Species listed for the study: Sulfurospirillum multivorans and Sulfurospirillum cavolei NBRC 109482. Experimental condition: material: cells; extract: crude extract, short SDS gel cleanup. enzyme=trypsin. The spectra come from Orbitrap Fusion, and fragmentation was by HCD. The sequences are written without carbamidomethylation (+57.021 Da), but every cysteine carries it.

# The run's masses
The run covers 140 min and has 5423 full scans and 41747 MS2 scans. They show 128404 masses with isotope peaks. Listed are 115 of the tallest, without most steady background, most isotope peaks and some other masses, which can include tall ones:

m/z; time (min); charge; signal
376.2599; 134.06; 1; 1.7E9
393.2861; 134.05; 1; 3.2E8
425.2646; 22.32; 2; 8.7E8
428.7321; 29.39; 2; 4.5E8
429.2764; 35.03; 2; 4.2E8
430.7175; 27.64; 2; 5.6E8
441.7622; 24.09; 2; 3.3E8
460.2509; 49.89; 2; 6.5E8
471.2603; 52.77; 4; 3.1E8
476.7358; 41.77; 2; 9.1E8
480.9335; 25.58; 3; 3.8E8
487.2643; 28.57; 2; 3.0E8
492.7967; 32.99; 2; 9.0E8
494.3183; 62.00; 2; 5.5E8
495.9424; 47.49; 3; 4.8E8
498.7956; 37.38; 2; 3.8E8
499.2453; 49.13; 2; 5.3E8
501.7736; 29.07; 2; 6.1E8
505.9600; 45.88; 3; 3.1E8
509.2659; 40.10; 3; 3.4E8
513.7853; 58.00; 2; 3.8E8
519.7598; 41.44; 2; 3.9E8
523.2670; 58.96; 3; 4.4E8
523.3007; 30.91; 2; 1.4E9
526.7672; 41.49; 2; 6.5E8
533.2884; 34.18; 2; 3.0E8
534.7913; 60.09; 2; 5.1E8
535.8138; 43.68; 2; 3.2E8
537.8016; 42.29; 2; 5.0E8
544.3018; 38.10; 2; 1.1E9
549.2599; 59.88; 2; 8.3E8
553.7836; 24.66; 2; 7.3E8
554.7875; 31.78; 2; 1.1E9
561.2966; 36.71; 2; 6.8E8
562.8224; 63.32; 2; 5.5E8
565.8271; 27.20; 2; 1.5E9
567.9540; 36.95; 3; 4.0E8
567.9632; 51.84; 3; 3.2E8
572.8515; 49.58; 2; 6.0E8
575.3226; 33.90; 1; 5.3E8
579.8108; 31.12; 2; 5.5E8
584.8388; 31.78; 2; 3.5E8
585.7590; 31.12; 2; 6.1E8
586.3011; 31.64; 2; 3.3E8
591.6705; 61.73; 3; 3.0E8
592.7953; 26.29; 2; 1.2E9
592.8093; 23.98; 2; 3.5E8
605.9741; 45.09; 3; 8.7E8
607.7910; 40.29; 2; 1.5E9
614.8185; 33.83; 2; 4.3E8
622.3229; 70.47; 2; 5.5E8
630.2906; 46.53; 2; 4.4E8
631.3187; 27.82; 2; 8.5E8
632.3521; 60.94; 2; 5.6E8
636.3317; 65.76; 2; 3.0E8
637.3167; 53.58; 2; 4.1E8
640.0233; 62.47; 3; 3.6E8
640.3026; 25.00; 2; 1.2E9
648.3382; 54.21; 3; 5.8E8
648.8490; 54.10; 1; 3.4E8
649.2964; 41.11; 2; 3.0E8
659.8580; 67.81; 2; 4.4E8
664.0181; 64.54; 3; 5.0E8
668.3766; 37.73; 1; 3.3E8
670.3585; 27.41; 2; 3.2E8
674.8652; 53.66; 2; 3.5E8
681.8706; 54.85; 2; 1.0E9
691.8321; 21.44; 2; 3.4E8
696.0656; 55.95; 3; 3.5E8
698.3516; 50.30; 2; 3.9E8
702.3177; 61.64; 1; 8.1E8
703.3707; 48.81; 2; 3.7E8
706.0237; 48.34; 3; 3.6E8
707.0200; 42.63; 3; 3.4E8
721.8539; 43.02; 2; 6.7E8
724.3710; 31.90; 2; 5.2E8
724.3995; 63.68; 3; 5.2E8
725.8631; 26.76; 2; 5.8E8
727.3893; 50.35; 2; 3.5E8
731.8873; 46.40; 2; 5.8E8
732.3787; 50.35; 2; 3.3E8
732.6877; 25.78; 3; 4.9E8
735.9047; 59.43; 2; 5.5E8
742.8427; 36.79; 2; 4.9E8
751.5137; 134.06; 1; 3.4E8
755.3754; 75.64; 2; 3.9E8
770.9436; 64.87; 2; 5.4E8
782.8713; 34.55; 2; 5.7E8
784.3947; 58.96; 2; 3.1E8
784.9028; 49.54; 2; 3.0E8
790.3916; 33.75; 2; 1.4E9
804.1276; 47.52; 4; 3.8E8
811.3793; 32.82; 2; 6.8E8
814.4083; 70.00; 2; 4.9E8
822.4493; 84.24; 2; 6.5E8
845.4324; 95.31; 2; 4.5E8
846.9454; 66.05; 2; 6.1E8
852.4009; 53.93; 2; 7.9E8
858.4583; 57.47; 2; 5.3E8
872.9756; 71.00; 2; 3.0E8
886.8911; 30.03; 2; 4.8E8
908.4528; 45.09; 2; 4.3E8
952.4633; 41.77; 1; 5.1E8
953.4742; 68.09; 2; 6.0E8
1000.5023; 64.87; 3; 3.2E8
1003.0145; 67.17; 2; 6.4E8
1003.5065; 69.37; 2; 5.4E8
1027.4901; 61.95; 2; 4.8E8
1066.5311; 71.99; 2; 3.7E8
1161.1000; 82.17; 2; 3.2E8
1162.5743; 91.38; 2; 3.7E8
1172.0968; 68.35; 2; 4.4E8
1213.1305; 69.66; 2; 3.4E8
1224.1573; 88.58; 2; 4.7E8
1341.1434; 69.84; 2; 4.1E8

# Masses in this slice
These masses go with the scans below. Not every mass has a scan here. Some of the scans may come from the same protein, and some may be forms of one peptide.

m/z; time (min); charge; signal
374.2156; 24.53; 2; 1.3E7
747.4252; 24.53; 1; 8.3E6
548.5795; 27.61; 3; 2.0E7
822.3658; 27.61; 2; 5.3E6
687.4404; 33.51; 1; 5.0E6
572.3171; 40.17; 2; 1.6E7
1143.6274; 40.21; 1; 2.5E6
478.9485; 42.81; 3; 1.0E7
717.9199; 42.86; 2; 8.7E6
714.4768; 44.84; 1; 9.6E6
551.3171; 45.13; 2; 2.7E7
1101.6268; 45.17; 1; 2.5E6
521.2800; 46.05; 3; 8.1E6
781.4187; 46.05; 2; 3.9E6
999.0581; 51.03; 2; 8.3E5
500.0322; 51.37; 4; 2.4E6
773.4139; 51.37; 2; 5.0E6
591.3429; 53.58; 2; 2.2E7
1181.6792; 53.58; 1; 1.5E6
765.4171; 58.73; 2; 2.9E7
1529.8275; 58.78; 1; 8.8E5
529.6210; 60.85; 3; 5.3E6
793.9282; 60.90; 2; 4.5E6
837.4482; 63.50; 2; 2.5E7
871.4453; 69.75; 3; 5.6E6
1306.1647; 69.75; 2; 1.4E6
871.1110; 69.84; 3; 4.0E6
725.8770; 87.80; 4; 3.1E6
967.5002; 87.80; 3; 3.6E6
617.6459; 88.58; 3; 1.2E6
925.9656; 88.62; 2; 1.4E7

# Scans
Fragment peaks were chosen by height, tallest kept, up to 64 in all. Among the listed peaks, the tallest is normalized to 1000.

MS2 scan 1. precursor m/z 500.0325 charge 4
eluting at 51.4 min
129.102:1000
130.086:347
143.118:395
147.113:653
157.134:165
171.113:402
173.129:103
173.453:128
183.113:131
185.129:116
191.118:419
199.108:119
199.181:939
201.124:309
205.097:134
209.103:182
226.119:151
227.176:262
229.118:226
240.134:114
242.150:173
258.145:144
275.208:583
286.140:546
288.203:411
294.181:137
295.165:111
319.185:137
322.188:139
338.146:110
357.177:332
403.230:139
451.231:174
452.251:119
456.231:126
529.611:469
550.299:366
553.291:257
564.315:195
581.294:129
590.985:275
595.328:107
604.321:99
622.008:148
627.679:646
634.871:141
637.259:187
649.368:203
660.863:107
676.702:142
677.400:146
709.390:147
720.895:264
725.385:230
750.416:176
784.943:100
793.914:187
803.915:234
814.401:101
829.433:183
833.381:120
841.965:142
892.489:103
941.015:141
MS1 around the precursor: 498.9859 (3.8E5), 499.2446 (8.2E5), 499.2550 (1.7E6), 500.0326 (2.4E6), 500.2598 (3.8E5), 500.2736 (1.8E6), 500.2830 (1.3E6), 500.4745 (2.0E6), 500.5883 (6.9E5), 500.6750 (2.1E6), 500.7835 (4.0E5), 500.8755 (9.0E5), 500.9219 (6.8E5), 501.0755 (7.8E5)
Fragment matches: 129.102 y1-18; 199.181 a2; 147.113 y1; 529.611 y13(3+); 130.086 y1-17; 590.985 y15(3+); 227.176 b2; 553.291 y14(3+); 725.385 y12(2+); 793.914 y13(2+); 829.433 y14(2+); 451.231 IAHE internal; 709.390 y6; 677.400 b6; 322.188 IAH internal; 294.181 y2; 183.113 y3(2+); 581.294 y5; 452.251 y4; 338.146 AHE internal; 660.863 y11(2+); 604.321 y10(2+)
Proposed sequence: IIIAHELIEQQKESAFK, 99%
Source protein: Signal transduction hydrolase (SMUL_1102, A0AA86DXR6)
Probable second peptide in the scan: TPHGDEITVFDLR/3 at m/z 500.59, with 199.108 b2; 288.203 y2; 403.230 y3; 550.299 y4; 637.259 b6; 649.368 y5; 750.416 y6

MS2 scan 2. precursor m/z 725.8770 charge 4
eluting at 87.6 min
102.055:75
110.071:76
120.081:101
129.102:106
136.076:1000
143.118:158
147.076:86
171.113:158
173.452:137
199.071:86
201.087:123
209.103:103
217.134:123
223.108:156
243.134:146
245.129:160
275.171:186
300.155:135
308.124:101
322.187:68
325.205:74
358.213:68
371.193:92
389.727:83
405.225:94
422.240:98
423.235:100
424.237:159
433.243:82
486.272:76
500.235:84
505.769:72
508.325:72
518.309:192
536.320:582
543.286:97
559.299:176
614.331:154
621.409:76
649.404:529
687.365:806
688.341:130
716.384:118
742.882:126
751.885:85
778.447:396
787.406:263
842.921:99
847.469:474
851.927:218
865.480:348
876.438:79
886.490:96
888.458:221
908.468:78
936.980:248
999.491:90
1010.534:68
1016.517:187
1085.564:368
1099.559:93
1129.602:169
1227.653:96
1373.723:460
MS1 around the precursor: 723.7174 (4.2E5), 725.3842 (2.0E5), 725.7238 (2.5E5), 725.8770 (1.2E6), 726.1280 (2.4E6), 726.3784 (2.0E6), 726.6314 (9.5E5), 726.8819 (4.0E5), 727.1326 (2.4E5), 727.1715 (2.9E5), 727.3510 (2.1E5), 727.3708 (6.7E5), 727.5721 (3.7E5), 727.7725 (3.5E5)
Fragment matches: 136.076 immonium Y; 687.365 y11(2+); 536.320 b5; 649.404 b6; 847.469 b8-18; 1373.723 y11; 778.447 b7; 1085.564 b10; 865.480 b8; 787.406 y6; 936.980 y16(2+); 888.458 y7; 851.927 y14(2+); 518.309 b5-18; 1016.517 y8; 275.171 y2; 559.299 y4; 1129.602 y9; 245.129 PF internal; 424.237 b8-18(2+); 143.118 GL-28 internal; 171.113 GL internal; 243.134 LE internal; 300.155 GLE internal; 688.341 y5; 742.882 y12-18(2+); 217.134 PF-28 internal; 201.087 EA internal; 209.103 b2; 120.081 immonium F; 308.124 SYG internal; 423.235 b4; 842.921 y14-18(2+); 422.240 y3; 543.286 b10(2+); 405.225 b4-18; 371.193 GLEA internal; 999.491 y8-17; 147.076 y1; 751.885 y12(2+); 389.727 b7(2+); 433.243 b8(2+); 908.468 y15(2+); 110.071 immonium H; 486.272 PFLQ internal; 621.409 a6; 102.055 immonium E; 325.205 b6(2+); 505.769 b9-18(2+); 508.325 a5; 322.187 b3; 1010.534 b9-18; 358.213 PFL internal
Proposed sequence: HALTLLESYGLEAEPFLQTVEHFKQ, 99%
Source protein: Signal transduction hydrolase (SMUL_1102, A0AA86DXR6)

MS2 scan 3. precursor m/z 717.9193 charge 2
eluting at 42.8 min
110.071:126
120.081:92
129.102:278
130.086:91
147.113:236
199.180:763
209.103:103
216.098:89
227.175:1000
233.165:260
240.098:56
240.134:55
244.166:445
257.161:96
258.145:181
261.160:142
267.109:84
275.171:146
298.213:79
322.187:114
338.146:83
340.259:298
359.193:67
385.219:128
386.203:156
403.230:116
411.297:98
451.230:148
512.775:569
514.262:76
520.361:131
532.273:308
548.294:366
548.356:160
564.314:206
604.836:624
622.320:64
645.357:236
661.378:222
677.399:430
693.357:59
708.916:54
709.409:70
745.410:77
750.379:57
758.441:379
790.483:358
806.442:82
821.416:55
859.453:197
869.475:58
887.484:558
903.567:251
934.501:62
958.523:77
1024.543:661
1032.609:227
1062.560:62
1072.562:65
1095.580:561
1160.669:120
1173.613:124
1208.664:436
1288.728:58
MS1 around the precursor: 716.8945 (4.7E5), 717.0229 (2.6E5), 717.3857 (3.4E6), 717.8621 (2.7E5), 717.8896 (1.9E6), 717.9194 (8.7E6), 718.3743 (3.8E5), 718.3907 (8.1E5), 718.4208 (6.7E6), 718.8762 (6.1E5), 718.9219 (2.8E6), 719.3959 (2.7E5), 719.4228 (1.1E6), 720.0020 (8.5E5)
Compared with scan 1, this peptide measures about 562.28 Da lighter. Recurring here: scan 1's b2, b6 and y1. Moved by the same mass, divided by the ion's charge: scan 1's y13(2+) to 512.775 (y8(2+) here), y14(2+) to 548.294 (y9(2+) here).
Fragment matches: 227.175 b2; 199.180 a2; 1024.543 y8; 604.836 y10(2+); 512.775 y8(2+); 1095.580 y9; 887.484 y7; 1208.664 y10; 677.399 b6; 758.441 y6; 548.294 y9(2+); 790.483 b7; 532.273 y4; 340.259 b3; 129.102 y1-18; 903.567 b8; 147.113 y1; 645.357 y5; 1032.609 b9; 661.378 y11(2+); 258.145 y2-17; 548.356 b5; 386.203 y3-17; 451.230 IAHE internal; 275.171 y2; 520.361 a5; 385.219 y3-18; 110.071 immonium H; 1160.669 b10; 403.230 y3; 322.187 IAH internal; 209.103 AH internal; 411.297 b4; 257.161 y2-18; 130.086 y1-17; 267.109 HE internal; 338.146 AHE internal; 298.213 IIA internal; 514.262 y4-18; 709.409 prec-17(2+); 869.475 y7-18; 1288.728 b11; 708.916 prec-18(2+)
Proposed sequence: IIIAHELIEQQK, 99%
Source protein: Signal transduction hydrolase (SMUL_1102, A0AA86DXR6)
Probable second peptide in the scan: IFTNVNSTVVDPK/2 at m/z 717.39, with 244.166 y2; 261.160 b2; 359.193 y3; 745.410 y7; 859.453 y8; 958.523 y9; 1072.562 y10; 1173.613 y11

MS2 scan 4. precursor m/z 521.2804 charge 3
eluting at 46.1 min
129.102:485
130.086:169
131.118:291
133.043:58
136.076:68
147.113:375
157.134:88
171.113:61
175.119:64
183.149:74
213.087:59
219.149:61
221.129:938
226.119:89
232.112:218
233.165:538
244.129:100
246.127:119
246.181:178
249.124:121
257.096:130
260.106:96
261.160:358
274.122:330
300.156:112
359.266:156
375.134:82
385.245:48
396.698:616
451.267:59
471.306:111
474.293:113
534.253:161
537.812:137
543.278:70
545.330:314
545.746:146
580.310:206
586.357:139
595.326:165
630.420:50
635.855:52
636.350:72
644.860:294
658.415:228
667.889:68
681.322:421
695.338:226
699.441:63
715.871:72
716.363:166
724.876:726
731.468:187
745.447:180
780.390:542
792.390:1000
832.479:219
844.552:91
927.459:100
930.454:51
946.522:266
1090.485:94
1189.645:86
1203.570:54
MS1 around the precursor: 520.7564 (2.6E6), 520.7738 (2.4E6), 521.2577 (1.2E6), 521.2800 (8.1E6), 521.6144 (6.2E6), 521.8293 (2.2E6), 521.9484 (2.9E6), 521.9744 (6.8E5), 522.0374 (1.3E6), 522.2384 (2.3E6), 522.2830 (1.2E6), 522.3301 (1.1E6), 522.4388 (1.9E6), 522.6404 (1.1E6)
Fragment matches: 724.876 y13(2+); 129.102 y1-18; 147.113 y1; 274.122 b2; 545.330 y5; 644.860 y12(2+); 946.522 y9; 658.415 y6; 832.479 y8; 745.447 y7; 246.181 y2; 130.086 y1-17; 716.363 y13-17(2+); 595.326 y11(2+); 359.266 y3; 537.812 y10(2+); 246.127 a2; 474.293 y4; 300.156 LAD internal; 1189.645 y11; 375.134 CVD internal; 636.350 y12-17(2+); 715.871 y13-18(2+); 133.043 immonium C(cam); 1203.570 b11; 635.855 y12-18(2+)
Proposed sequence: ICVDKNSSLADLVK, 99%
Source protein: Signal transduction hydrolase (SMUL_1102, A0AA86DXR6)

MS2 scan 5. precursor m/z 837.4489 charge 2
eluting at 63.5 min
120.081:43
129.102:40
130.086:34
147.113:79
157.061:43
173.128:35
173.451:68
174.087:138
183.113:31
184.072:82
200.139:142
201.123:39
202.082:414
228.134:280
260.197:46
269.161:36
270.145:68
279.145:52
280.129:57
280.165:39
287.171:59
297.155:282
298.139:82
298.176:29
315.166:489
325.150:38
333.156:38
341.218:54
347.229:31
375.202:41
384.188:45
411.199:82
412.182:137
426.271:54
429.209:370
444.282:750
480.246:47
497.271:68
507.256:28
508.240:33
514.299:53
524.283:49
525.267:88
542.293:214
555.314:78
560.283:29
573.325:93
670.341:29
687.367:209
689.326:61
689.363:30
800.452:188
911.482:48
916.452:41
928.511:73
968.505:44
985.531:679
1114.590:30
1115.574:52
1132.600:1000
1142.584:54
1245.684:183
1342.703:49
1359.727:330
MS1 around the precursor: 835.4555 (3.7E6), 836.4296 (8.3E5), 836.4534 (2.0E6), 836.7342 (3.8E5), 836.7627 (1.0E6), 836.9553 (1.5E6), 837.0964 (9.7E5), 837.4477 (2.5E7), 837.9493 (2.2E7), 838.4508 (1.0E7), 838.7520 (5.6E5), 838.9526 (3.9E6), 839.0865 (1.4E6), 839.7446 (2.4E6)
Fragment matches: 1132.600 y10; 444.282 y4; 985.531 y9; 315.166 b3; 202.082 b2; 429.209 b4; 1359.727 y12; 297.155 b3-18; 228.134 IN internal; 542.293 b5; 687.367 y6; 800.452 y7; 1245.684 y11; 200.139 IN-28 internal; 174.087 a2; 412.182 b4-17; 573.325 y5; 525.267 b5-17; 298.139 b3-17; 411.199 b4-18; 184.072 b2-18; 147.113 y1; 555.314 y5-18; 928.511 y8; 287.171 a3; 426.271 y4-18; 341.218 INI internal; 514.299 a5; 1115.574 y10-17; 1342.703 y12-17; 524.283 b5-18; 911.482 y8-17; 260.197 y2; 968.505 y9-17; 120.081 immonium F; 375.202 NIF internal; 129.102 y1-18; 280.165 PSI-18 internal; 201.123 SI internal; 333.156 FGQ internal; 173.128 SI-28 internal; 130.086 y1-17; 347.229 y3; 183.113 SI-18 internal; 1114.590 y10-18; 689.363 b6; 670.341 y6-17; 298.176 PSI internal
Proposed sequence: NSINIFGQLNEPSIK, 99%
Source protein: Signal transduction hydrolase (SMUL_1102, A0AA86DXR6)

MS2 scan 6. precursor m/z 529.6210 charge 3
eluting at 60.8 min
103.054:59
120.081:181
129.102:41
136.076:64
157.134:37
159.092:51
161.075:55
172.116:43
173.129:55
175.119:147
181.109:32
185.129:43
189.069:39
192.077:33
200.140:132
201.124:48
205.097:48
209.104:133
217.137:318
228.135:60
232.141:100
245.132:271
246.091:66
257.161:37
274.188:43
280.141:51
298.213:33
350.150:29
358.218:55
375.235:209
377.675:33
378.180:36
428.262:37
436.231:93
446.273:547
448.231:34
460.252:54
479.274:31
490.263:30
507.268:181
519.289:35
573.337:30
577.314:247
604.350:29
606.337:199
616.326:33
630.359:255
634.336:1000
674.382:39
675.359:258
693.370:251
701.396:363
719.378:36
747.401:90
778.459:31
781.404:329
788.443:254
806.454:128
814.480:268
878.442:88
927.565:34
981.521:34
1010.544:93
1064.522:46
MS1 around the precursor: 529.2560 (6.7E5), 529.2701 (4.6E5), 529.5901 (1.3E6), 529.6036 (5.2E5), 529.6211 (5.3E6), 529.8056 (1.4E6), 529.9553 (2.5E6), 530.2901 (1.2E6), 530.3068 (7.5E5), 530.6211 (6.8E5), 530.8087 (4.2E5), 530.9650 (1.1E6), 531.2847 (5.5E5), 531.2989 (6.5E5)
Fragment matches: 634.336 y6; 446.273 y4; 781.404 y7; 245.132 b5-18(2+); 675.359 b7-18; 788.443 b8-18; 693.370 b7; 577.314 y5; 375.235 y3; 606.337 b6; 507.268 b5; 120.081 immonium F; 175.119 y1; 209.104 AH internal; 200.140 a2; 806.454 b8; 436.231 b4; 1010.544 b10; 228.135 b2; 161.075 GM-28 internal; 173.129 SL-28 internal; 280.141 AHA internal; 205.097 FG internal; 201.124 SL internal; 185.129 IA internal; 274.188 y2; 189.069 GM internal; 257.161 y2-17; 428.262 y4-18; 157.134 IA-28 internal; 981.521 y9; 616.326 y6-18; 181.109 AH-28 internal; 778.459 a8; 479.274 a5
Proposed sequence: NIAHAVSLFGMATVR, 99%
Source protein: Signal transduction hydrolase (SMUL_1102, A0AA86DXR6)
Probable second peptide in the scan: MLIAGLIDGR/2 at m/z 529.81, with 232.141 y2; 358.218 b3; 460.252 y4; 573.337 y5; 630.359 y6; 701.396 y7; 814.480 y8; 927.565 y9

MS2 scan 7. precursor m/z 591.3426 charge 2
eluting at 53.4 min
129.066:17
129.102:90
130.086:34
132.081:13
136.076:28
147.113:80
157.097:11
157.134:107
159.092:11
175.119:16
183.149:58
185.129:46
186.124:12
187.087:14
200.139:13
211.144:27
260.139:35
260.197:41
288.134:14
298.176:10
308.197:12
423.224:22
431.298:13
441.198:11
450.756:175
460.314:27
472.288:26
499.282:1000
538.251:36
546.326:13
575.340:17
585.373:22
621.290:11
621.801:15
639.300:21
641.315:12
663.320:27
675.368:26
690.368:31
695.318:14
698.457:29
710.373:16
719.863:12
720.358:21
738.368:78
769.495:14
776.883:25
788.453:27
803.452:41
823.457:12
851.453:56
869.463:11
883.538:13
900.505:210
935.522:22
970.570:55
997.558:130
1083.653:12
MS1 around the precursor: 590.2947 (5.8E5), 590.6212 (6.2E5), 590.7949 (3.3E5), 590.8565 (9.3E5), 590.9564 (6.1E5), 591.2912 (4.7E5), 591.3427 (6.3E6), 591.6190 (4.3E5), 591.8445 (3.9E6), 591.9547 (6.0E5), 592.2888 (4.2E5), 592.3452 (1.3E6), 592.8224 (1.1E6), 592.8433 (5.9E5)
Fragment matches: 499.282 y9(2+); 900.505 y8; 450.756 y8(2+); 997.558 y9; 157.134 a2; 129.102 y1-18; 147.113 y1; 183.149 LP-28 internal; 185.129 b2; 260.197 y2; 803.452 y7; 538.251 PPLDD internal; 130.086 y1-17; 690.368 y6; 460.314 y4; 211.144 LP internal; 423.224 PPLD internal; 639.300 PPLDDT internal; 575.340 y5; 641.315 PLDDTV internal; 308.197 LPP internal; 441.198 PLDD internal
Proposed sequence: ALPPLDDTVLK, 99%
Source protein: Signal transduction hydrolase (SMUL_1102, A0AA86DXR6)

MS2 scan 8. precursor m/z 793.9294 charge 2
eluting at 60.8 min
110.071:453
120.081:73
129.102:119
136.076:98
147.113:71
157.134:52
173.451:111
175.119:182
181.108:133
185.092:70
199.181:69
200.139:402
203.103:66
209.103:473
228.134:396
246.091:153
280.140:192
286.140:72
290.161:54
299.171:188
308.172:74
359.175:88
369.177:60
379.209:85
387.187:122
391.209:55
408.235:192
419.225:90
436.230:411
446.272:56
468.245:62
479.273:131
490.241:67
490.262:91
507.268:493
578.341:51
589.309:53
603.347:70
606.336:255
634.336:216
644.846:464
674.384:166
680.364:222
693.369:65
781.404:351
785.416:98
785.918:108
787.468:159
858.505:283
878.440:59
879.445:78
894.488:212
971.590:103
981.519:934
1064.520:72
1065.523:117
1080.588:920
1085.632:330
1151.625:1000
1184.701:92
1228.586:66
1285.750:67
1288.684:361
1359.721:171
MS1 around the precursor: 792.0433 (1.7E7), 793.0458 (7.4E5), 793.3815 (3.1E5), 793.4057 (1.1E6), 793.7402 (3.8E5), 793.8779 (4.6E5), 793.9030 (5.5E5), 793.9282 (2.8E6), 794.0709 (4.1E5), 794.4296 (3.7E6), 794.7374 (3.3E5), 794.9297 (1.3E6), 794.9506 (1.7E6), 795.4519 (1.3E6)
The same neutral mass as scan 6, at another charge and at about the same time. Shared peaks include that scan's b5, b6, b7, y1, y4, y6, y7 and y9.
Fragment matches: 1151.625 y11; 981.519 y9; 1080.588 y10; 507.268 b5; 209.103 AH internal; 644.846 y12(2+); 110.071 immonium H; 436.230 b4; 200.139 a2; 228.134 b2; 1288.684 y12; 781.404 y7; 606.336 b6; 680.364 y13(2+); 634.336 y6; 894.488 y8; 280.140 AHA internal; 408.235 a4; 299.171 b3; 175.119 y1; 1359.721 y13; 181.108 AH-28 internal; 479.273 a5; 785.918 prec-17(2+) isotope; 785.416 prec-17(2+); 379.209 AHAV internal; 308.172 HAV internal; 120.081 immonium F; 490.241 b5-17; 693.369 b7; 446.272 y4; 391.209 y7(2+); 589.309 b6-17; 578.341 a6
Proposed sequence: NIAHAVSLFGMATVR, 99%
Source protein: Signal transduction hydrolase (SMUL_1102, A0AA86DXR6)

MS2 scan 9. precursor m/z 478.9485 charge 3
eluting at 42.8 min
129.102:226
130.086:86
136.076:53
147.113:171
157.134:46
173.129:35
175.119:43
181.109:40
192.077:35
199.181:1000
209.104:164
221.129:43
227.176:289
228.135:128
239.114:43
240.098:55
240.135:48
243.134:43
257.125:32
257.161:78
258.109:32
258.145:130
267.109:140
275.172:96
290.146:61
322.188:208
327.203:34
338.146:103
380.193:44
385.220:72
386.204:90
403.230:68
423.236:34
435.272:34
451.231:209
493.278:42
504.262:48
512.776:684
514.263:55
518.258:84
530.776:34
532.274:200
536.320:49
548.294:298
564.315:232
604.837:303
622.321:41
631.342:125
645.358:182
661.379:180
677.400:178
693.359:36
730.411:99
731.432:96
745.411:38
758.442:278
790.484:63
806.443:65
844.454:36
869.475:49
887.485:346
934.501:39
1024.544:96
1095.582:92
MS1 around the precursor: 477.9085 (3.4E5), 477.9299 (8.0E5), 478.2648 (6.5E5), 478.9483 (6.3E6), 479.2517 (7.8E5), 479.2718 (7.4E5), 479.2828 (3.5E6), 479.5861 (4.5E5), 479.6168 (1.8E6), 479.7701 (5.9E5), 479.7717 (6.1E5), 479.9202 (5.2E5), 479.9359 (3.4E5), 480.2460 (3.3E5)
Same neutral mass as scan 3, at another charge and at about the same time. The peaks in common include scan 3's y6, y7, y8, y8(2+), y9, y9(2+), y10(2+) and y11(2+).
Fragment matches: 199.181 a2; 512.776 y8(2+); 887.485 y7; 604.837 y10(2+); 548.294 y9(2+); 227.176 b2; 758.442 y6; 129.102 y1-18; 451.231 IAHE internal; 322.188 IAH internal; 532.274 y4; 645.358 y5; 661.379 y11(2+); 677.400 b6; 147.113 y1; 209.104 AH internal; 267.109 HE internal; 258.145 y2-17; 338.146 AHE internal; 1024.544 y8; 275.172 y2; 1095.582 y9; 386.204 y3-17; 130.086 y1-17; 257.161 y2-18; 385.220 y3-18; 403.230 y3; 790.484 b7; 514.263 y4-18; 240.098 EQ-18 internal; 869.475 y7-18; 504.262 y8-17(2+); 380.193 HEL internal; 239.114 HE-28 internal; 243.134 EL internal; 493.278 HELI internal; 181.109 AH-28 internal; 435.272 IIAH internal; 258.109 EQ internal; 257.125 QQ internal
Proposed sequence: IIIAHELIEQQK, 99%
Source protein: Signal transduction hydrolase (SMUL_1102, A0AA86DXR6)

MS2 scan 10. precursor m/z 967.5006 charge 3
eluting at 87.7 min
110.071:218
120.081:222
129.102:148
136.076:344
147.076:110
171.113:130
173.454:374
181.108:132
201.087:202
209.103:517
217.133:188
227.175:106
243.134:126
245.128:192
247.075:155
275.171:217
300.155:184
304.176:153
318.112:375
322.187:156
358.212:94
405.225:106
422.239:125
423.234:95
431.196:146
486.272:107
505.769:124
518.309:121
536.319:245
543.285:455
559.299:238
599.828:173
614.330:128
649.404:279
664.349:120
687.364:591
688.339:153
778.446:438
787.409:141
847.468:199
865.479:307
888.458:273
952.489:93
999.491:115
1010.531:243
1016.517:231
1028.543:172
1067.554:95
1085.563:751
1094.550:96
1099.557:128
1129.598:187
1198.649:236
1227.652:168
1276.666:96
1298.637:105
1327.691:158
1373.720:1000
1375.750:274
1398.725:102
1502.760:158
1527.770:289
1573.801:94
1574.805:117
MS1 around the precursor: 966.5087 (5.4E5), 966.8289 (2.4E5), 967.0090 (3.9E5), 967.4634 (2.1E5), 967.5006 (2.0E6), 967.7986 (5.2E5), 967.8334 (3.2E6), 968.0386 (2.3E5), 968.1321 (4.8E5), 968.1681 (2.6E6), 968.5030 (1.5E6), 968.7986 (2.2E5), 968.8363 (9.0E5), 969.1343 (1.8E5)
The same neutral mass as scan 2, in a different charge state and at about the same time. Recurring here: scan 2's y4, y5, y6, y7, y8, y9, y11 and y11(2+).
Fragment matches: 1373.720 y11; 1085.563 b10; 687.364 y11(2+); 209.103 b2; 543.285 b10(2+); 778.446 b7; 136.076 immonium Y; 865.479 b8; 1527.770 b14; 649.404 b6; 888.458 y7; 536.319 b5; 1010.531 b9-18; 559.299 y4; 1198.649 b11; 1016.517 y8; 120.081 immonium F; 110.071 immonium H; 275.171 y2; 201.087 EA internal; 847.468 b8-18; 245.128 PF internal; 217.133 PF-28 internal; 1129.598 y9; 300.155 GLE internal; 599.828 b11(2+); 1028.543 b9; 1327.691 b12; 1502.760 y12; 322.187 b3; 304.176 b3-18; 688.339 y5; 787.409 y6; 181.108 a2; 171.113 GL internal; 243.134 LE internal; 422.239 y3; 505.769 b9-18(2+); 518.309 b5-18; 664.349 b12(2+); 1574.805 y13 isotope; 999.491 y8-17; 147.076 y1; 486.272 PFLQ internal; 405.225 b4-18; 227.175 LL internal; 1398.725 b13; 1276.666 y10; 1067.554 b10-18; 423.234 b4; 1573.801 y13; 358.212 PFL internal
Proposed sequence: HALTLLESYGLEAEPFLQTVEHFKQ, 99%
Source protein: Signal transduction hydrolase (SMUL_1102, A0AA86DXR6)

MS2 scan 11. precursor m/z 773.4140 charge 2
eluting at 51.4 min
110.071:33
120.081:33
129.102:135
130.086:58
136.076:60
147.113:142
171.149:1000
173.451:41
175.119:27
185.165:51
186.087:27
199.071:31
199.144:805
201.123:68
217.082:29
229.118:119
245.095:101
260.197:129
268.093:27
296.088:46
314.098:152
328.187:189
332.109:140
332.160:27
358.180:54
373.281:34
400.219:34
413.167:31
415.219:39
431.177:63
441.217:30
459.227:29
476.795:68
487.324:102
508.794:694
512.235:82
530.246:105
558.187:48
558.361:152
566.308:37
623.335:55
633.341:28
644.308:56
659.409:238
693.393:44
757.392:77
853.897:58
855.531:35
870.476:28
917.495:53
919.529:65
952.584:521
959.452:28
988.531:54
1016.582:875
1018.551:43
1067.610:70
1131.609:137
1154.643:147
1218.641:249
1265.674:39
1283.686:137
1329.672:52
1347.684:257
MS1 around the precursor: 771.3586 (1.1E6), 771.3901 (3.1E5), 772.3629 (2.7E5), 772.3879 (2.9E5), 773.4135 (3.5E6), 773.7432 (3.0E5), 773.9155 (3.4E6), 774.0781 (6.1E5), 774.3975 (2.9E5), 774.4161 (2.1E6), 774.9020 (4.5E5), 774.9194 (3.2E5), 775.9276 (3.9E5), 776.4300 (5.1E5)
Fragment matches: 171.149 a2; 1016.582 y9; 199.144 b2; 508.794 y9(2+); 952.584 y9-64; 1347.684 y12; 1218.641 y11; 659.409 y6; 328.187 b3; 314.098 ESD-18 internal; 558.361 y5; 1154.643 y11-64; 147.113 y1; 332.109 ESD internal; 1283.686 y12-64; 1131.609 y10; 129.102 y1-18; 260.197 y2; 229.118 VE internal; 530.246 b5; 487.324 y4; 245.095 PM(+15.99) internal; 512.235 b5-18; 1067.610 y10-64; 201.123 VE-28 internal; 476.795 y9-64(2+); 919.529 y8; 431.177 VESD internal; 130.086 y1-17; 644.308 PM(+15.99)LTAN internal; 358.180 PM(+15.99)L internal; 1329.672 y12-18; 415.219 b4; 566.308 y10(2+); 855.531 y8-64; 400.219 LTAN internal; 373.281 y3; 199.071 ES-18 internal; 217.082 ES internal; 459.227 PM(+15.99)LT internal; 186.087 AN internal
Proposed sequence: VVESDPM(+15.99)LTANILK, 99%
Source protein: Signal transduction hydrolase (SMUL_1102, A0AA86DXR6)

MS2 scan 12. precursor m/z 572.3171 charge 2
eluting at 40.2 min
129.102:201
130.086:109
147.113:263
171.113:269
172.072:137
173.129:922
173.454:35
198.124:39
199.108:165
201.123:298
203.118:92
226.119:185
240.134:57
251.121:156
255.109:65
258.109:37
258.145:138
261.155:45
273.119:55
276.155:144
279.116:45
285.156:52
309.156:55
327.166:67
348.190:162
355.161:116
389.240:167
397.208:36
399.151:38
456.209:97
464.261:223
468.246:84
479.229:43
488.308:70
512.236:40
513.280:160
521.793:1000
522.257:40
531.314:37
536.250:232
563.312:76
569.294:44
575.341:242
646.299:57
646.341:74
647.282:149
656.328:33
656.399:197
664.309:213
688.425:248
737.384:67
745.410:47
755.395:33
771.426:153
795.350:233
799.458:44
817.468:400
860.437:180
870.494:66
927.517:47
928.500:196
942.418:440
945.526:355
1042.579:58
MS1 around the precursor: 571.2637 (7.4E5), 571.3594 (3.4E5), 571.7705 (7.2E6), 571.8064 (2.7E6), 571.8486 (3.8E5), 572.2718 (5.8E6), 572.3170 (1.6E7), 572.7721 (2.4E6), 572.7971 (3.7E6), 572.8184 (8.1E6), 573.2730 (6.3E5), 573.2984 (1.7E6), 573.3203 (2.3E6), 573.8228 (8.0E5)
Fragment matches: 521.793 y9(2+); 817.468 y7; 945.526 y8; 171.113 a2; 147.113 y1; 688.425 y6; 575.341 y5; 464.261 y8-18(2+); 129.102 y1-18; 928.500 y8-17; 226.119 PQ internal; 389.240 y3; 199.108 b2; 513.280 y9-17(2+); 276.155 y2; 258.145 y2-18; 355.161 PQE internal; 130.086 y1-17; 456.209 b4; 468.246 PQEL internal; 563.312 prec-18(2+); 488.308 y4; 737.384 b7-18; 327.166 b3; 1042.579 y9; 309.156 b3-18; 927.517 y8-18; 569.294 b5; 799.458 y7-18; 198.124 PQ-28 internal; 258.109 QE internal; 656.328 b6; 755.395 b7
Proposed sequence: TPQELSVLEK, 99%
Source protein: Signal transduction hydrolase (SMUL_1102, A0AA86DXR6)
Probable second peptide in the scan: SIFMQGMSNK/2 at m/z 571.77, with 201.123 b2; 261.155 y2; 348.190 b3; 479.229 b4; 536.250 y5; 664.309 b6; 795.350 b7; 942.418 y8

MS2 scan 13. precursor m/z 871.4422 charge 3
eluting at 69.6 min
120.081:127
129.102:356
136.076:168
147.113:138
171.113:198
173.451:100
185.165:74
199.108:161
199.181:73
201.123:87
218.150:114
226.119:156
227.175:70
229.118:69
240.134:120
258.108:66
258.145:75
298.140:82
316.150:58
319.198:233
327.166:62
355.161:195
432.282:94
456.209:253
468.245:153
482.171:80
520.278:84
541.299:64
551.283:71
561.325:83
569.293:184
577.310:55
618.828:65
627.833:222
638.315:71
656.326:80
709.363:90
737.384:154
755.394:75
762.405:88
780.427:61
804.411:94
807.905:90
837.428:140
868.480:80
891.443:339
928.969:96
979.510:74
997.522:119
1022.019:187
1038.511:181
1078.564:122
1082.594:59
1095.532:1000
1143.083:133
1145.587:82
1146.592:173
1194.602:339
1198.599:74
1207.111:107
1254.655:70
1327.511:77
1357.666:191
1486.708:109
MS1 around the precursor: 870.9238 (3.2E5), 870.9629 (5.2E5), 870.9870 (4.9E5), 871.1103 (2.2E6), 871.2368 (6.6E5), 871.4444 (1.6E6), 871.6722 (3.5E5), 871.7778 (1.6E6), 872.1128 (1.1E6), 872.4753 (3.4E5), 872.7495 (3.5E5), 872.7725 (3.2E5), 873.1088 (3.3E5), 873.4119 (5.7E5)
Fragment matches: 1095.532 y10; 129.102 y1-18; 891.443 y8; 1194.602 y11; 456.209 b4; 319.198 y3; 627.833 b11(2+); 171.113 a2; 355.161 PQE internal; 1357.666 y12; 1022.019 y18(2+); 569.293 b5; 1038.511 y9; 136.076 immonium Y; 199.108 b2; 226.119 PQ internal; 737.384 b7-18; 468.245 PQEL internal; 837.428 y22(3+); 147.113 y1; 1143.083 y20(2+); 120.081 immonium F; 1078.564 y19(2+); 240.134 EK-18 internal; 997.522 b9; 218.150 y2; 1486.708 y13; 1207.111 y21(2+); 928.969 y16(2+); 804.411 y7; 432.282 y4; 709.363 b12(2+); 807.905 y14(2+); 201.123 y2-17; 520.278 KEYV internal; 561.325 y5; 656.326 b6; 868.480 b8; 755.394 b7; 258.145 EK internal; 1198.599 y21-17(2+); 979.510 b9-18; 551.283 b5-18; 638.315 b6-18; 1254.655 b11; 258.108 QE internal; 618.828 b11-18(2+); 541.299 a5; 327.166 b3
Proposed sequence: TPQELSVLEKEYVGFSNEEITAK picked at isotope +1, 99%
Source protein: Signal transduction hydrolase (SMUL_1102, A0AA86DXR6)

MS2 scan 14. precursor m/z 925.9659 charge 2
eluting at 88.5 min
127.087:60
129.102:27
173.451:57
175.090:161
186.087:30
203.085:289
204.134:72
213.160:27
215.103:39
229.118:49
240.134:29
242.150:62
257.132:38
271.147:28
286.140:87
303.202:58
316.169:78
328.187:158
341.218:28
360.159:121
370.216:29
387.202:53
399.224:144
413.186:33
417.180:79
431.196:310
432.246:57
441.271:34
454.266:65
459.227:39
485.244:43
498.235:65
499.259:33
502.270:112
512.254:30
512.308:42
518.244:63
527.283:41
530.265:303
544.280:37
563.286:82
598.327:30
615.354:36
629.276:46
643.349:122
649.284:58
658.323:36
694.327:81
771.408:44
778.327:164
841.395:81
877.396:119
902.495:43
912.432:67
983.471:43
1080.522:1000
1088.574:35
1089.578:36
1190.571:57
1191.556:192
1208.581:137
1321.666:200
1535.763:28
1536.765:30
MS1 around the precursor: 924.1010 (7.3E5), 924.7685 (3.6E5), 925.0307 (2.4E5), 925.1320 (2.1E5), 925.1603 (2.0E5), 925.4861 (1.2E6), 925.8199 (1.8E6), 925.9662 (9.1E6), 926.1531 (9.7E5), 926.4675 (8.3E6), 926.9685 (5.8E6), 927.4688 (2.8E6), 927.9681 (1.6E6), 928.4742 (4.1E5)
Fragment matches: 1080.522 y10; 431.196 b4; 530.265 b5; 203.085 b2; 1321.666 y12; 1191.556 y11-17; 175.090 a2; 328.187 LDV internal; 1208.581 y11; 643.349 b6; 360.159 MLD internal; 502.270 a5; 286.140 EVG internal; 563.286 y5; 841.395 y7; 694.327 y6; 417.180 MEVG internal; 316.169 b3; 204.134 y2; 912.432 y8; 518.244 PAAFM internal; 242.150 LQ internal; 303.202 y3; 649.284 PAAFMM internal; 432.246 y4; 1190.571 y11-18; 387.202 PAAF internal; 229.118 LD internal; 771.408 b7; 983.471 y9; 215.103 DV internal; 459.227 MLDV internal; 615.354 a6; 441.271 LDVL internal; 413.186 b4-18; 512.254 b5-18; 1536.765 y14 isotope; 240.134 PAA internal; 1535.763 y14; 341.218 VLQ internal; 213.160 VL internal; 129.102 y1-18
Proposed sequence: AMLDVLQPAAFMMEVGK, 99%
Source protein: Signal transduction hydrolase (SMUL_1102, A0AA86DXR6)

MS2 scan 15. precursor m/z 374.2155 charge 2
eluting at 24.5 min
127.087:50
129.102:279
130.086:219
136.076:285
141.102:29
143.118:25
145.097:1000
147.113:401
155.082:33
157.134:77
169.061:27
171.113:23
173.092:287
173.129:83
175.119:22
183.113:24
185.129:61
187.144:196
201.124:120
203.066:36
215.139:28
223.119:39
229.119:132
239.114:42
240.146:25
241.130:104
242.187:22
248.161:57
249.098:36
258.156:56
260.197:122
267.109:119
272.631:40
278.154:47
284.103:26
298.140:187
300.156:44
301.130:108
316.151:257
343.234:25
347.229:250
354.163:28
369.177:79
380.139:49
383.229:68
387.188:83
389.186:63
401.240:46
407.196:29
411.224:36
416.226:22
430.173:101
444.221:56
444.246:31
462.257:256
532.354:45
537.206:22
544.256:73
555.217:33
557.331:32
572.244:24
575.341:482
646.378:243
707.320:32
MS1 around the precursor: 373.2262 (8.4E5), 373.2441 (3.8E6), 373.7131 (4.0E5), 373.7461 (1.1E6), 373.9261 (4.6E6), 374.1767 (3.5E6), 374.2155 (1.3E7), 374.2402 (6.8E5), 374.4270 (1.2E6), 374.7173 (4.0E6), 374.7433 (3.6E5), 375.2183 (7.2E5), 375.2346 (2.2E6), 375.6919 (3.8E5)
Fragment matches: 145.097 a2; 575.341 y5; 147.113 y1; 173.092 b2; 129.102 y1-18; 316.151 LDS internal; 462.257 y4; 347.229 y3; 646.378 y6; 130.086 y1-17; 298.140 LDS-18 internal; 229.119 LD internal; 260.197 y2; 201.124 SI internal; 387.188 ALDS internal; 173.129 SI-28 internal; 157.134 AL-28 internal; 185.129 AL internal; 300.156 ALD internal; 223.119 y4-17(2+); 203.066 DS internal; 155.082 b2-18; 557.331 y5-18; 444.246 y4-18; 183.113 SI-18 internal; 242.187 y2-18
Proposed sequence: TALDSIK, 99%
Source protein: Signal transduction hydrolase (SMUL_1102, A0AA86DXR6)

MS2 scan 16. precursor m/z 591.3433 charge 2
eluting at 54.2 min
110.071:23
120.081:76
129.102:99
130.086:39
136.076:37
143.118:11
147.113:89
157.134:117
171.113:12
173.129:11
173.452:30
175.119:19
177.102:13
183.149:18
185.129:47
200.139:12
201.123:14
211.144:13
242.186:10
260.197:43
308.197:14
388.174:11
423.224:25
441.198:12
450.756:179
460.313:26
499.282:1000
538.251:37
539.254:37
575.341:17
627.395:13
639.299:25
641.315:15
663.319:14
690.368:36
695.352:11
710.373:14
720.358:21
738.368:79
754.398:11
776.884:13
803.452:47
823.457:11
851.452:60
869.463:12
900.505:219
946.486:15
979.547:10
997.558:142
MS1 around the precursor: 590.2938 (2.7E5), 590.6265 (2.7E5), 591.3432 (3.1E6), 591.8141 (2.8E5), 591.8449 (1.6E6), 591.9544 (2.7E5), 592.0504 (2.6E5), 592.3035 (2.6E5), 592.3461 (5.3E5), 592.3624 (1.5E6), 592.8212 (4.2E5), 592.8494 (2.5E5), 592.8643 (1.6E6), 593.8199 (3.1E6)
The same precursor as scan 7. The peaks in common include scan 7's y4, y5, y6, y7, y8, y8(2+), y9 and y9(2+).
Fragment matches: 499.282 y9(2+); 900.505 y8; 450.756 y8(2+); 997.558 y9; 157.134 a2; 129.102 y1-18; 147.113 y1; 185.129 b2; 803.452 y7; 260.197 y2; 130.086 y1-17; 538.251 PPLDD internal; 690.368 y6; 460.313 y4; 639.299 PPLDDT internal; 423.224 PPLD internal; 183.149 LP-28 internal; 575.341 y5; 641.315 PLDDTV internal; 308.197 LPP internal; 201.123 TV internal; 211.144 LP internal; 441.198 PLDD internal; 173.129 TV-28 internal; 242.186 y2-18; 979.547 y9-18
Proposed sequence: ALPPLDDTVLK, 99%
Source protein: Signal transduction hydrolase (SMUL_1102, A0AA86DXR6)

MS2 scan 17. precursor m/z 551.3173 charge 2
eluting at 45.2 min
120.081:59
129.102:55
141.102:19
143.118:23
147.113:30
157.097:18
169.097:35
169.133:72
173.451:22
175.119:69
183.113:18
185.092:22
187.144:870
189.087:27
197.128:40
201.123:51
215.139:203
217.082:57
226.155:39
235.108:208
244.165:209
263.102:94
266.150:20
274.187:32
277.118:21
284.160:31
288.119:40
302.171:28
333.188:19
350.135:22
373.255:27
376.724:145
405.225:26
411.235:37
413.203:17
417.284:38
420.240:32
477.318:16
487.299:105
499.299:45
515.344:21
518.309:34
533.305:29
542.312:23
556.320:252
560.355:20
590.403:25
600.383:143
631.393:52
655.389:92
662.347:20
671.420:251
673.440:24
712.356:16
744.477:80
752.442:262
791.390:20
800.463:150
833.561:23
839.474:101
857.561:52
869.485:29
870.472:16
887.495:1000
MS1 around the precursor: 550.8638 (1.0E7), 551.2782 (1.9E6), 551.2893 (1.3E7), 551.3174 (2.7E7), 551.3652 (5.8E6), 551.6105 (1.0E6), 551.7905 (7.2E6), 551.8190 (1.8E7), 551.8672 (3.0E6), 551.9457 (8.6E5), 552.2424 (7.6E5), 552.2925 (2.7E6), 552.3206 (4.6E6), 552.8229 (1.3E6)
Fragment matches: 887.495 y8; 187.144 a2; 671.420 y6; 215.139 b2; 800.463 y7; 600.383 y5; 487.299 y4; 175.119 y1; 217.082 SE internal; 201.123 LS internal; 197.128 b2-18; 288.119 SEA internal; 274.187 y2; 284.160 b3-18; 869.485 y8-18; 302.171 b3; 373.255 y3; 189.087 SE-28 internal; 542.312 prec-18(2+); 183.113 LS-18 internal; 413.203 b4-18; 712.356 b7-17; 870.472 y8-17
Proposed sequence: TLSEALNVVR, 99%
Source protein: Signal transduction hydrolase (SMUL_1102, A0AA86DXR6)
Probable second peptide in the scan: DFSPVGPNIR/2 at m/z 551.29, with 263.102 b2; 350.135 b3; 499.299 y4; 556.320 y5; 655.389 y6; 752.442 y7; 839.474 y8

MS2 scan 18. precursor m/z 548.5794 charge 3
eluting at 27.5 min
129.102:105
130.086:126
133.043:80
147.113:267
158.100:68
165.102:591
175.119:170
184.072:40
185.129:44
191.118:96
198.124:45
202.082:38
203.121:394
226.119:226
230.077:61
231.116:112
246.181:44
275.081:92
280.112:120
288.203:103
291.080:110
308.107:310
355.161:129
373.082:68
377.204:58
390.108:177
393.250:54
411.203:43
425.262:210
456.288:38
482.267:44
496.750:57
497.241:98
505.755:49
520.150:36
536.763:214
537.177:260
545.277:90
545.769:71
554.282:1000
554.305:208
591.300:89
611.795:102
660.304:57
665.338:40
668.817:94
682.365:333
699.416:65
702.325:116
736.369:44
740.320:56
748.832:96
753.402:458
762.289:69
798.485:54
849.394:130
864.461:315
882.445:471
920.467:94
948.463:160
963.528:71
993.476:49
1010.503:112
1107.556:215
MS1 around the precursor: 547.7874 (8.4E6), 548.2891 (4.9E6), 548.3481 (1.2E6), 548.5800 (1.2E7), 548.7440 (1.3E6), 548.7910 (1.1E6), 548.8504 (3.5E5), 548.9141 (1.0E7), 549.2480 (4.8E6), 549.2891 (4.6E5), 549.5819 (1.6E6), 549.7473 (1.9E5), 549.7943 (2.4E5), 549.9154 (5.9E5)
Fragment matches: 554.282 y9(2+); 882.445 y7; 753.402 y6; 682.365 y5; 308.107 b2; 537.177 b4; 226.119 PQ internal; 1107.556 y9; 425.262 y3; 554.305 y4; 390.108 CND internal; 175.119 y1; 355.161 PQE internal; 280.112 a2; 1010.503 y8; 288.203 y2; 611.795 y10(2+); 497.241 y8-17(2+); 748.832 y12(2+); 668.817 y11(2+); 275.081 CN internal; 545.277 y9-18(2+); 133.043 immonium C(cam); 545.769 y9-17(2+); 762.289 b6; 230.077 ND internal; 377.204 y6(2+); 496.750 y8-18(2+); 660.304 y11-17(2+); 740.320 y12-17(2+); 993.476 y8-17; 505.755 y8(2+); 198.124 PQ-28 internal; 736.369 y6-17; 665.338 y5-17; 202.082 ND-28 internal; 520.150 b4-17
Proposed sequence: FCNDPQEAQEHIR, 99%
Source protein: Signal transduction hydrolase (SMUL_1102, A0AA86DXR6)
Probable second peptide in the scan: MVAERDFVK/2 at m/z 547.79, with 147.113 y1; 231.116 b2; 246.181 y2; 393.250 y3; 702.325 b6; 849.394 b7; 864.461 y7; 948.463 b8; 963.528 y8

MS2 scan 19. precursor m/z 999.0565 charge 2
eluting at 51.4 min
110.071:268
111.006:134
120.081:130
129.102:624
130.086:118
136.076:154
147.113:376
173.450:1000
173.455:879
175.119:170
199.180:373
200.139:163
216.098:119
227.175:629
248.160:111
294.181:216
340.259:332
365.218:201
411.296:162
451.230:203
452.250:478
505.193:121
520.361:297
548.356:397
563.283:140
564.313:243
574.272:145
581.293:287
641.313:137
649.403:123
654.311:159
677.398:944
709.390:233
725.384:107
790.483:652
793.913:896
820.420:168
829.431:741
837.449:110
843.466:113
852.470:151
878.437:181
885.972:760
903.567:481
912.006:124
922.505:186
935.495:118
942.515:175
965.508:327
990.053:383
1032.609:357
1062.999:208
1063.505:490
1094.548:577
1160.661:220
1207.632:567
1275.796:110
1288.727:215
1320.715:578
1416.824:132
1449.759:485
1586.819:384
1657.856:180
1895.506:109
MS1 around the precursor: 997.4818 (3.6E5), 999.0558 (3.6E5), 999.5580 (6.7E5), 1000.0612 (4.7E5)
The same neutral mass as scan 1, in a different charge state and at about the same time. Shared peaks include scan 1's y1, y2, y4, y5, y6, y12(2+), y13(2+) and y14(2+).
Fragment matches: 677.398 b6; 793.913 y13(2+); 885.972 y15(2+); 829.431 y14(2+); 790.483 b7; 227.175 b2; 129.102 y1-18; 1320.715 y11; 1094.548 y9; 1207.632 y10; 1449.759 y12; 903.567 b8; 452.250 y4; 548.356 b5; 1586.819 y13; 990.053 prec-18(2+); 147.113 y1; 199.180 a2; 1032.609 b9; 340.259 b3; 965.508 y8; 520.361 a5; 581.293 y5; 110.071 immonium H; 709.390 y6; 1160.661 b10; 294.181 y2; 1288.727 b11; 451.230 IAHE internal; 365.218 y3; 1657.856 y14; 942.515 y16(2+); 820.420 y7-17; 411.296 b4; 852.470 b15(2+); 563.283 y5-18; 1416.824 b12; 120.081 immonium F; 649.403 a6; 130.086 y1-17; 843.466 b15-18(2+); 837.449 y7; 725.384 y12(2+)
Proposed sequence: IIIAHELIEQQKESAFK, 99%
Source protein: Signal transduction hydrolase (SMUL_1102, A0AA86DXR6)

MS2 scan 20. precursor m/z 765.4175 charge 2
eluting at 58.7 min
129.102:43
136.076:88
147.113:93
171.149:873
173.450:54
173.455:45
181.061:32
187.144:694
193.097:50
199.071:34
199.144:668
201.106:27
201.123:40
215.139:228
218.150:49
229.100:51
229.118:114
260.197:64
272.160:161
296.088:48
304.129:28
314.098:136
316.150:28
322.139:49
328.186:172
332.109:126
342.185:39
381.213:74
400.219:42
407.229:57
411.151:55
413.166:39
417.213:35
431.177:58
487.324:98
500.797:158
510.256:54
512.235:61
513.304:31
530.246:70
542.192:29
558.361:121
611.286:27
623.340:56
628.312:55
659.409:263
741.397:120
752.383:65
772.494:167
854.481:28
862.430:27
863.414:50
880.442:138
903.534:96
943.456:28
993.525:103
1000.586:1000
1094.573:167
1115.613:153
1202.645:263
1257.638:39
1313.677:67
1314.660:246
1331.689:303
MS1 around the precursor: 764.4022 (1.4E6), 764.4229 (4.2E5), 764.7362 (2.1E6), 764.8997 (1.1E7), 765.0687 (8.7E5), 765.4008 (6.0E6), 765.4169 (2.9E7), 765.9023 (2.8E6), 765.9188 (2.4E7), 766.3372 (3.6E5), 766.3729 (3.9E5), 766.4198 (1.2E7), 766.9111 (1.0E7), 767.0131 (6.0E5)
Relative to scan 11, the neutral mass is about 15.99 Da lighter. Recurring here: that scan's b2, b3, b5, y1, y2, y4, y5 and y6. Moved by the same mass, divided by the ion's charge: that scan's y8 to 903.534, y9 to 1000.586, y9(2+) to 500.797, y10 to 1115.613, y11 to 1202.645.
Fragment matches: 1000.586 y9; 171.149 a2; 199.144 b2; 1331.689 y12; 659.409 y6; 1202.645 y11; 1314.660 y12-17; 328.186 b3; 772.494 y7; 500.797 y9(2+); 1115.613 y10; 314.098 ESD-18 internal; 332.109 ESD internal; 558.361 y5; 229.118 VE internal; 487.324 y4; 903.534 y8; 147.113 y1; 530.246 b5; 1313.677 y12-18; 260.197 y2; 512.235 b5-18; 431.177 VESD internal; 628.312 PMLTAN internal; 229.100 PM internal; 129.102 y1-18; 400.219 LTAN internal; 201.123 VE-28 internal; 342.185 PML internal; 417.213 MLTA internal; 316.150 VES internal; 201.106 PM-28 internal
Proposed sequence: VVESDPMLTANILK, 99%
Source protein: Signal transduction hydrolase (SMUL_1102, A0AA86DXR6)
Probable second peptide in the scan: TLGYTIQELEYAK/2 at m/z 764.90, with 215.139 b2; 218.150 y2; 272.160 b3; 381.213 y3; 510.256 y4; 623.340 y5; 752.383 y6; 880.442 y7; 993.525 y8; 1094.573 y9; 1257.638 y10

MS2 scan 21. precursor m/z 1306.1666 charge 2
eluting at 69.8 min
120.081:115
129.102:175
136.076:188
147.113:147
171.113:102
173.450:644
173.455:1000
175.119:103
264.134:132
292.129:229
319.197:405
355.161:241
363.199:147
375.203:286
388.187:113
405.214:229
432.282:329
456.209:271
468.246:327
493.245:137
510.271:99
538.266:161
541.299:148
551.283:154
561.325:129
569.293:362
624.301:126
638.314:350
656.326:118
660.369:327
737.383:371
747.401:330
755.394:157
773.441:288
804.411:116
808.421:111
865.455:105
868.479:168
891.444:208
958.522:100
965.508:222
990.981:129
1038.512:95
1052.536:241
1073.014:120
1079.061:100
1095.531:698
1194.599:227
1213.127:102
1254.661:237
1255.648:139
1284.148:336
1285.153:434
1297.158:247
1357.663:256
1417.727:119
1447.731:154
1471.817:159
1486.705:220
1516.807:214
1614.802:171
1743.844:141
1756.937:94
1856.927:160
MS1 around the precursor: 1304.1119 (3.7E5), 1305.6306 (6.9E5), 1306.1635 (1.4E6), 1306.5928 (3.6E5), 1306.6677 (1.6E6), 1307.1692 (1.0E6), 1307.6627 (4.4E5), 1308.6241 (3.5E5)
Relative to scan 12, the neutral mass is about 1467.70 Da heavier. Recurring here: that scan's b4, b5, b6, b7 and y1. Moved by the same mass, divided by the ion's charge: that scan's y2 to 1743.844 (y15 here), y3 to 1856.927 (y16 here), y9(2+) to 1255.648 (y22(2+) here).
Fragment matches: 1095.531 y10; 319.197 y3; 737.383 b7-18; 569.293 b5; 638.314 b6-18; 432.282 y4; 468.246 PQEL internal; 456.209 b4; 1357.663 y12; 1297.158 prec-18(2+); 355.161 PQE internal; 1254.661 b11; 292.129 GFS internal; 1194.599 y11; 1486.705 y13; 891.444 y8; 136.076 immonium Y; 129.102 y1-18; 1614.802 y14; 868.479 b8; 1856.927 y16; 755.394 b7; 551.283 b5-18; 541.299 a5; 147.113 y1; 1743.844 y15; 1255.648 y22(2+); 561.325 y5; 1417.727 b12; 656.326 b6; 804.411 y7; 120.081 immonium F; 171.113 a2; 1038.512 y9
Proposed sequence: TPQELSVLEKEYVGFSNEEITAK, 99%
Source protein: Signal transduction hydrolase (SMUL_1102, A0AA86DXR6)

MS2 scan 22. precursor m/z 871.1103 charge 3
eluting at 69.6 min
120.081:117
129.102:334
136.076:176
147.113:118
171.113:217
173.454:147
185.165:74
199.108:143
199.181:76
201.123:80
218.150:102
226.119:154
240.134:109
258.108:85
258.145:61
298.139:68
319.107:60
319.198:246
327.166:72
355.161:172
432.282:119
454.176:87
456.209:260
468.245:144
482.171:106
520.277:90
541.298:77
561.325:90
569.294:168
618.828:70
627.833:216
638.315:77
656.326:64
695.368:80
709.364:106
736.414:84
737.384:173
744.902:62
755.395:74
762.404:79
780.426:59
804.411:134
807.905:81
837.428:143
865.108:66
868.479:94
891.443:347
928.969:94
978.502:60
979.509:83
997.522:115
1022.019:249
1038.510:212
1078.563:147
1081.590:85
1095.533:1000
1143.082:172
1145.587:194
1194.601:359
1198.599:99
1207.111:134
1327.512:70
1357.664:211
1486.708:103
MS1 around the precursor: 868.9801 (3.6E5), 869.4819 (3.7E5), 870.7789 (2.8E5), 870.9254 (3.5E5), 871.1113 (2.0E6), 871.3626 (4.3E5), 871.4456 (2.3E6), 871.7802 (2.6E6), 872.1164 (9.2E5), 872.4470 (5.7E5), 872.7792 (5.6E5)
The same neutral mass as scan 21, at another charge and at about the same time. Recurring here: scan 21's y5, y7, y8, y9, y10, y11, y12 and y13.
Fragment matches: 1095.533 y10; 1194.601 y11; 891.443 y8; 129.102 y1-18; 456.209 b4; 1022.019 y18(2+); 319.198 y3; 171.113 a2; 627.833 b11(2+); 1038.510 y9; 1357.664 y12; 136.076 immonium Y; 737.384 b7-18; 355.161 PQE internal; 1143.082 y20(2+); 569.294 b5; 226.119 PQ internal; 1078.563 y19(2+); 468.245 PQEL internal; 837.428 y22(3+); 199.108 b2; 804.411 y7; 1207.111 y21(2+); 432.282 y4; 147.113 y1; 120.081 immonium F; 997.522 b9; 240.134 EK-18 internal; 709.364 b12(2+); 1486.708 y13; 218.150 y2; 1198.599 y21-17(2+); 868.479 b8; 928.969 y16(2+); 520.277 KEYV internal; 561.325 y5; 258.108 QE internal; 979.509 b9-18; 807.905 y14(2+); 201.123 y2-17; 541.298 a5; 638.315 b6-18; 755.395 b7; 327.166 b3; 618.828 b11-18(2+); 865.108 prec-18(3+); 656.326 b6; 258.145 EK internal; 978.502 y17(2+)
Proposed sequence: TPQELSVLEKEYVGFSNEEITAK, 99%
Source protein: Signal transduction hydrolase (SMUL_1102, A0AA86DXR6)

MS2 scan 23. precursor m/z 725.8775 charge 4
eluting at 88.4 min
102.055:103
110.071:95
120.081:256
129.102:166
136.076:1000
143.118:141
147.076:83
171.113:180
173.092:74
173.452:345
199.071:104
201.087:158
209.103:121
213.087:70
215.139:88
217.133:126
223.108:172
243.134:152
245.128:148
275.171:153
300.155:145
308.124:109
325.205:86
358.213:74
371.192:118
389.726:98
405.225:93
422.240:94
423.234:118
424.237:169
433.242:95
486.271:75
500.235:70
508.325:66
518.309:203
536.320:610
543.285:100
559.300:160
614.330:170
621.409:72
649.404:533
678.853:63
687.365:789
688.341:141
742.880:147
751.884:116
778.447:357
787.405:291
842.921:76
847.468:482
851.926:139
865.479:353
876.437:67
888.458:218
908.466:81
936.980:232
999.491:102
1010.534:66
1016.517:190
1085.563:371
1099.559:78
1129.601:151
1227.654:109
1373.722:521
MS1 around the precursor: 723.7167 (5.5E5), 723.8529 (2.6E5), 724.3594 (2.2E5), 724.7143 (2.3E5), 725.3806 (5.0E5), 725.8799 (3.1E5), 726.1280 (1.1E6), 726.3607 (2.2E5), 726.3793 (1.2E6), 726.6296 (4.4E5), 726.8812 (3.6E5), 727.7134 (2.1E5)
The same neutral mass as scan 10, at another charge. The peaks in common include that scan's y4, y5, y6, y7, y8, y9, y11 and y11(2+).
Fragment matches: 136.076 immonium Y; 687.365 y11(2+); 536.320 b5; 649.404 b6; 1373.722 y11; 847.468 b8-18; 1085.563 b10; 778.447 b7; 865.479 b8; 787.405 y6; 120.081 immonium F; 936.980 y16(2+); 888.458 y7; 518.309 b5-18; 1016.517 y8; 171.113 GL internal; 424.237 b8-18(2+); 559.300 y4; 201.087 EA internal; 275.171 y2; 243.134 LE internal; 1129.601 y9; 245.128 PF internal; 742.880 y12-18(2+); 300.155 GLE internal; 688.341 y5; 143.118 GL-28 internal; 851.926 y14(2+); 217.133 PF-28 internal; 209.103 b2; 371.192 GLEA internal; 423.234 b4; 751.884 y12(2+); 308.124 SYG internal; 102.055 immonium E; 999.491 y8-17; 543.285 b10(2+); 389.726 b7(2+); 433.242 b8(2+); 110.071 immonium H; 422.240 y3; 405.225 b4-18; 215.139 LT internal; 325.205 b6(2+); 147.076 y1; 908.466 y15(2+); 842.921 y14-18(2+); 486.271 PFLQ internal; 358.213 PFL internal; 173.092 EA-28 internal; 621.409 a6; 508.325 a5; 1010.534 b9-18; 678.853 y11-17(2+)
Proposed sequence: HALTLLESYGLEAEPFLQTVEHFKQ, 99%
Source protein: Signal transduction hydrolase (SMUL_1102, A0AA86DXR6)

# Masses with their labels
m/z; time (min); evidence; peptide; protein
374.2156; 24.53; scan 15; TALDSIK; Signal transduction hydrolase (A0AA86DXR6)
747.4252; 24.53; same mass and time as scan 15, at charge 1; TALDSIK; Signal transduction hydrolase (A0AA86DXR6)
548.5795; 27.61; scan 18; FCNDPQEAQEHIR; Signal transduction hydrolase (A0AA86DXR6)
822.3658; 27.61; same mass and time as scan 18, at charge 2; FCNDPQEAQEHIR; Signal transduction hydrolase (A0AA86DXR6)
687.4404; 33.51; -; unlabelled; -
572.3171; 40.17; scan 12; TPQELSVLEK; Signal transduction hydrolase (A0AA86DXR6)
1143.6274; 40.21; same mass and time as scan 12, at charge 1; TPQELSVLEK; Signal transduction hydrolase (A0AA86DXR6)
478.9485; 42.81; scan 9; IIIAHELIEQQK; Signal transduction hydrolase (A0AA86DXR6)
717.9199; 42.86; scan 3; IIIAHELIEQQK; Signal transduction hydrolase (A0AA86DXR6)
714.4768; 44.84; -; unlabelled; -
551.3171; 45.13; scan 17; TLSEALNVVR; Signal transduction hydrolase (A0AA86DXR6)
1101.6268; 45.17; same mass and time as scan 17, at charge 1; TLSEALNVVR; Signal transduction hydrolase (A0AA86DXR6)
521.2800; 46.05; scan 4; ICVDKNSSLADLVK; Signal transduction hydrolase (A0AA86DXR6)
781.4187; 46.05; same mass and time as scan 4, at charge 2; ICVDKNSSLADLVK; Signal transduction hydrolase (A0AA86DXR6)
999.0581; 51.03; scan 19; IIIAHELIEQQKESAFK; Signal transduction hydrolase (A0AA86DXR6)
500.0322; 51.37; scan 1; IIIAHELIEQQKESAFK; Signal transduction hydrolase (A0AA86DXR6)
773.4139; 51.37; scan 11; VVESDPM(+15.99)LTANILK; Signal transduction hydrolase (A0AA86DXR6)
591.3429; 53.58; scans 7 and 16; ALPPLDDTVLK; Signal transduction hydrolase (A0AA86DXR6)
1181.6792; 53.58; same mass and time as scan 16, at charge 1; ALPPLDDTVLK; Signal transduction hydrolase (A0AA86DXR6)
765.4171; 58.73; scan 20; VVESDPMLTANILK; Signal transduction hydrolase (A0AA86DXR6)
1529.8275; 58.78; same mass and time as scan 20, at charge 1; VVESDPMLTANILK; Signal transduction hydrolase (A0AA86DXR6)
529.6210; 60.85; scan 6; NIAHAVSLFGMATVR; Signal transduction hydrolase (A0AA86DXR6)
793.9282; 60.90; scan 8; NIAHAVSLFGMATVR; Signal transduction hydrolase (A0AA86DXR6)
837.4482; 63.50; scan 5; NSINIFGQLNEPSIK; Signal transduction hydrolase (A0AA86DXR6)
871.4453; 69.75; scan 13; TPQELSVLEKEYVGFSNEEITAK picked at isotope +1; Signal transduction hydrolase (A0AA86DXR6)
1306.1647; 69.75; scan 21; TPQELSVLEKEYVGFSNEEITAK; Signal transduction hydrolase (A0AA86DXR6)
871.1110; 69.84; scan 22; TPQELSVLEKEYVGFSNEEITAK; Signal transduction hydrolase (A0AA86DXR6)
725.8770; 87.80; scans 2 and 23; HALTLLESYGLEAEPFLQTVEHFKQ; Signal transduction hydrolase (A0AA86DXR6)
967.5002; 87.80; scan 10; HALTLLESYGLEAEPFLQTVEHFKQ; Signal transduction hydrolase (A0AA86DXR6)
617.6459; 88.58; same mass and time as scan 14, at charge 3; AMLDVLQPAAFMMEVGK; Signal transduction hydrolase (A0AA86DXR6)
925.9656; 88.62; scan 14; AMLDVLQPAAFMMEVGK; Signal transduction hydrolase (A0AA86DXR6)

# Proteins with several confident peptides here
- Scans 1, 2, 3, 4, 5, 6, 7, 8, 9, 10, 11, 12, 13, 14, 15, 16, 17, 18, 19, 20, 21, 22 and 23: 14 peptides of Signal transduction hydrolase (SMUL_1102, A0AA86DXR6). These scans cover residues 11-21, 25-52, 67-81, 128-191 and 208-270 of its 270 residues.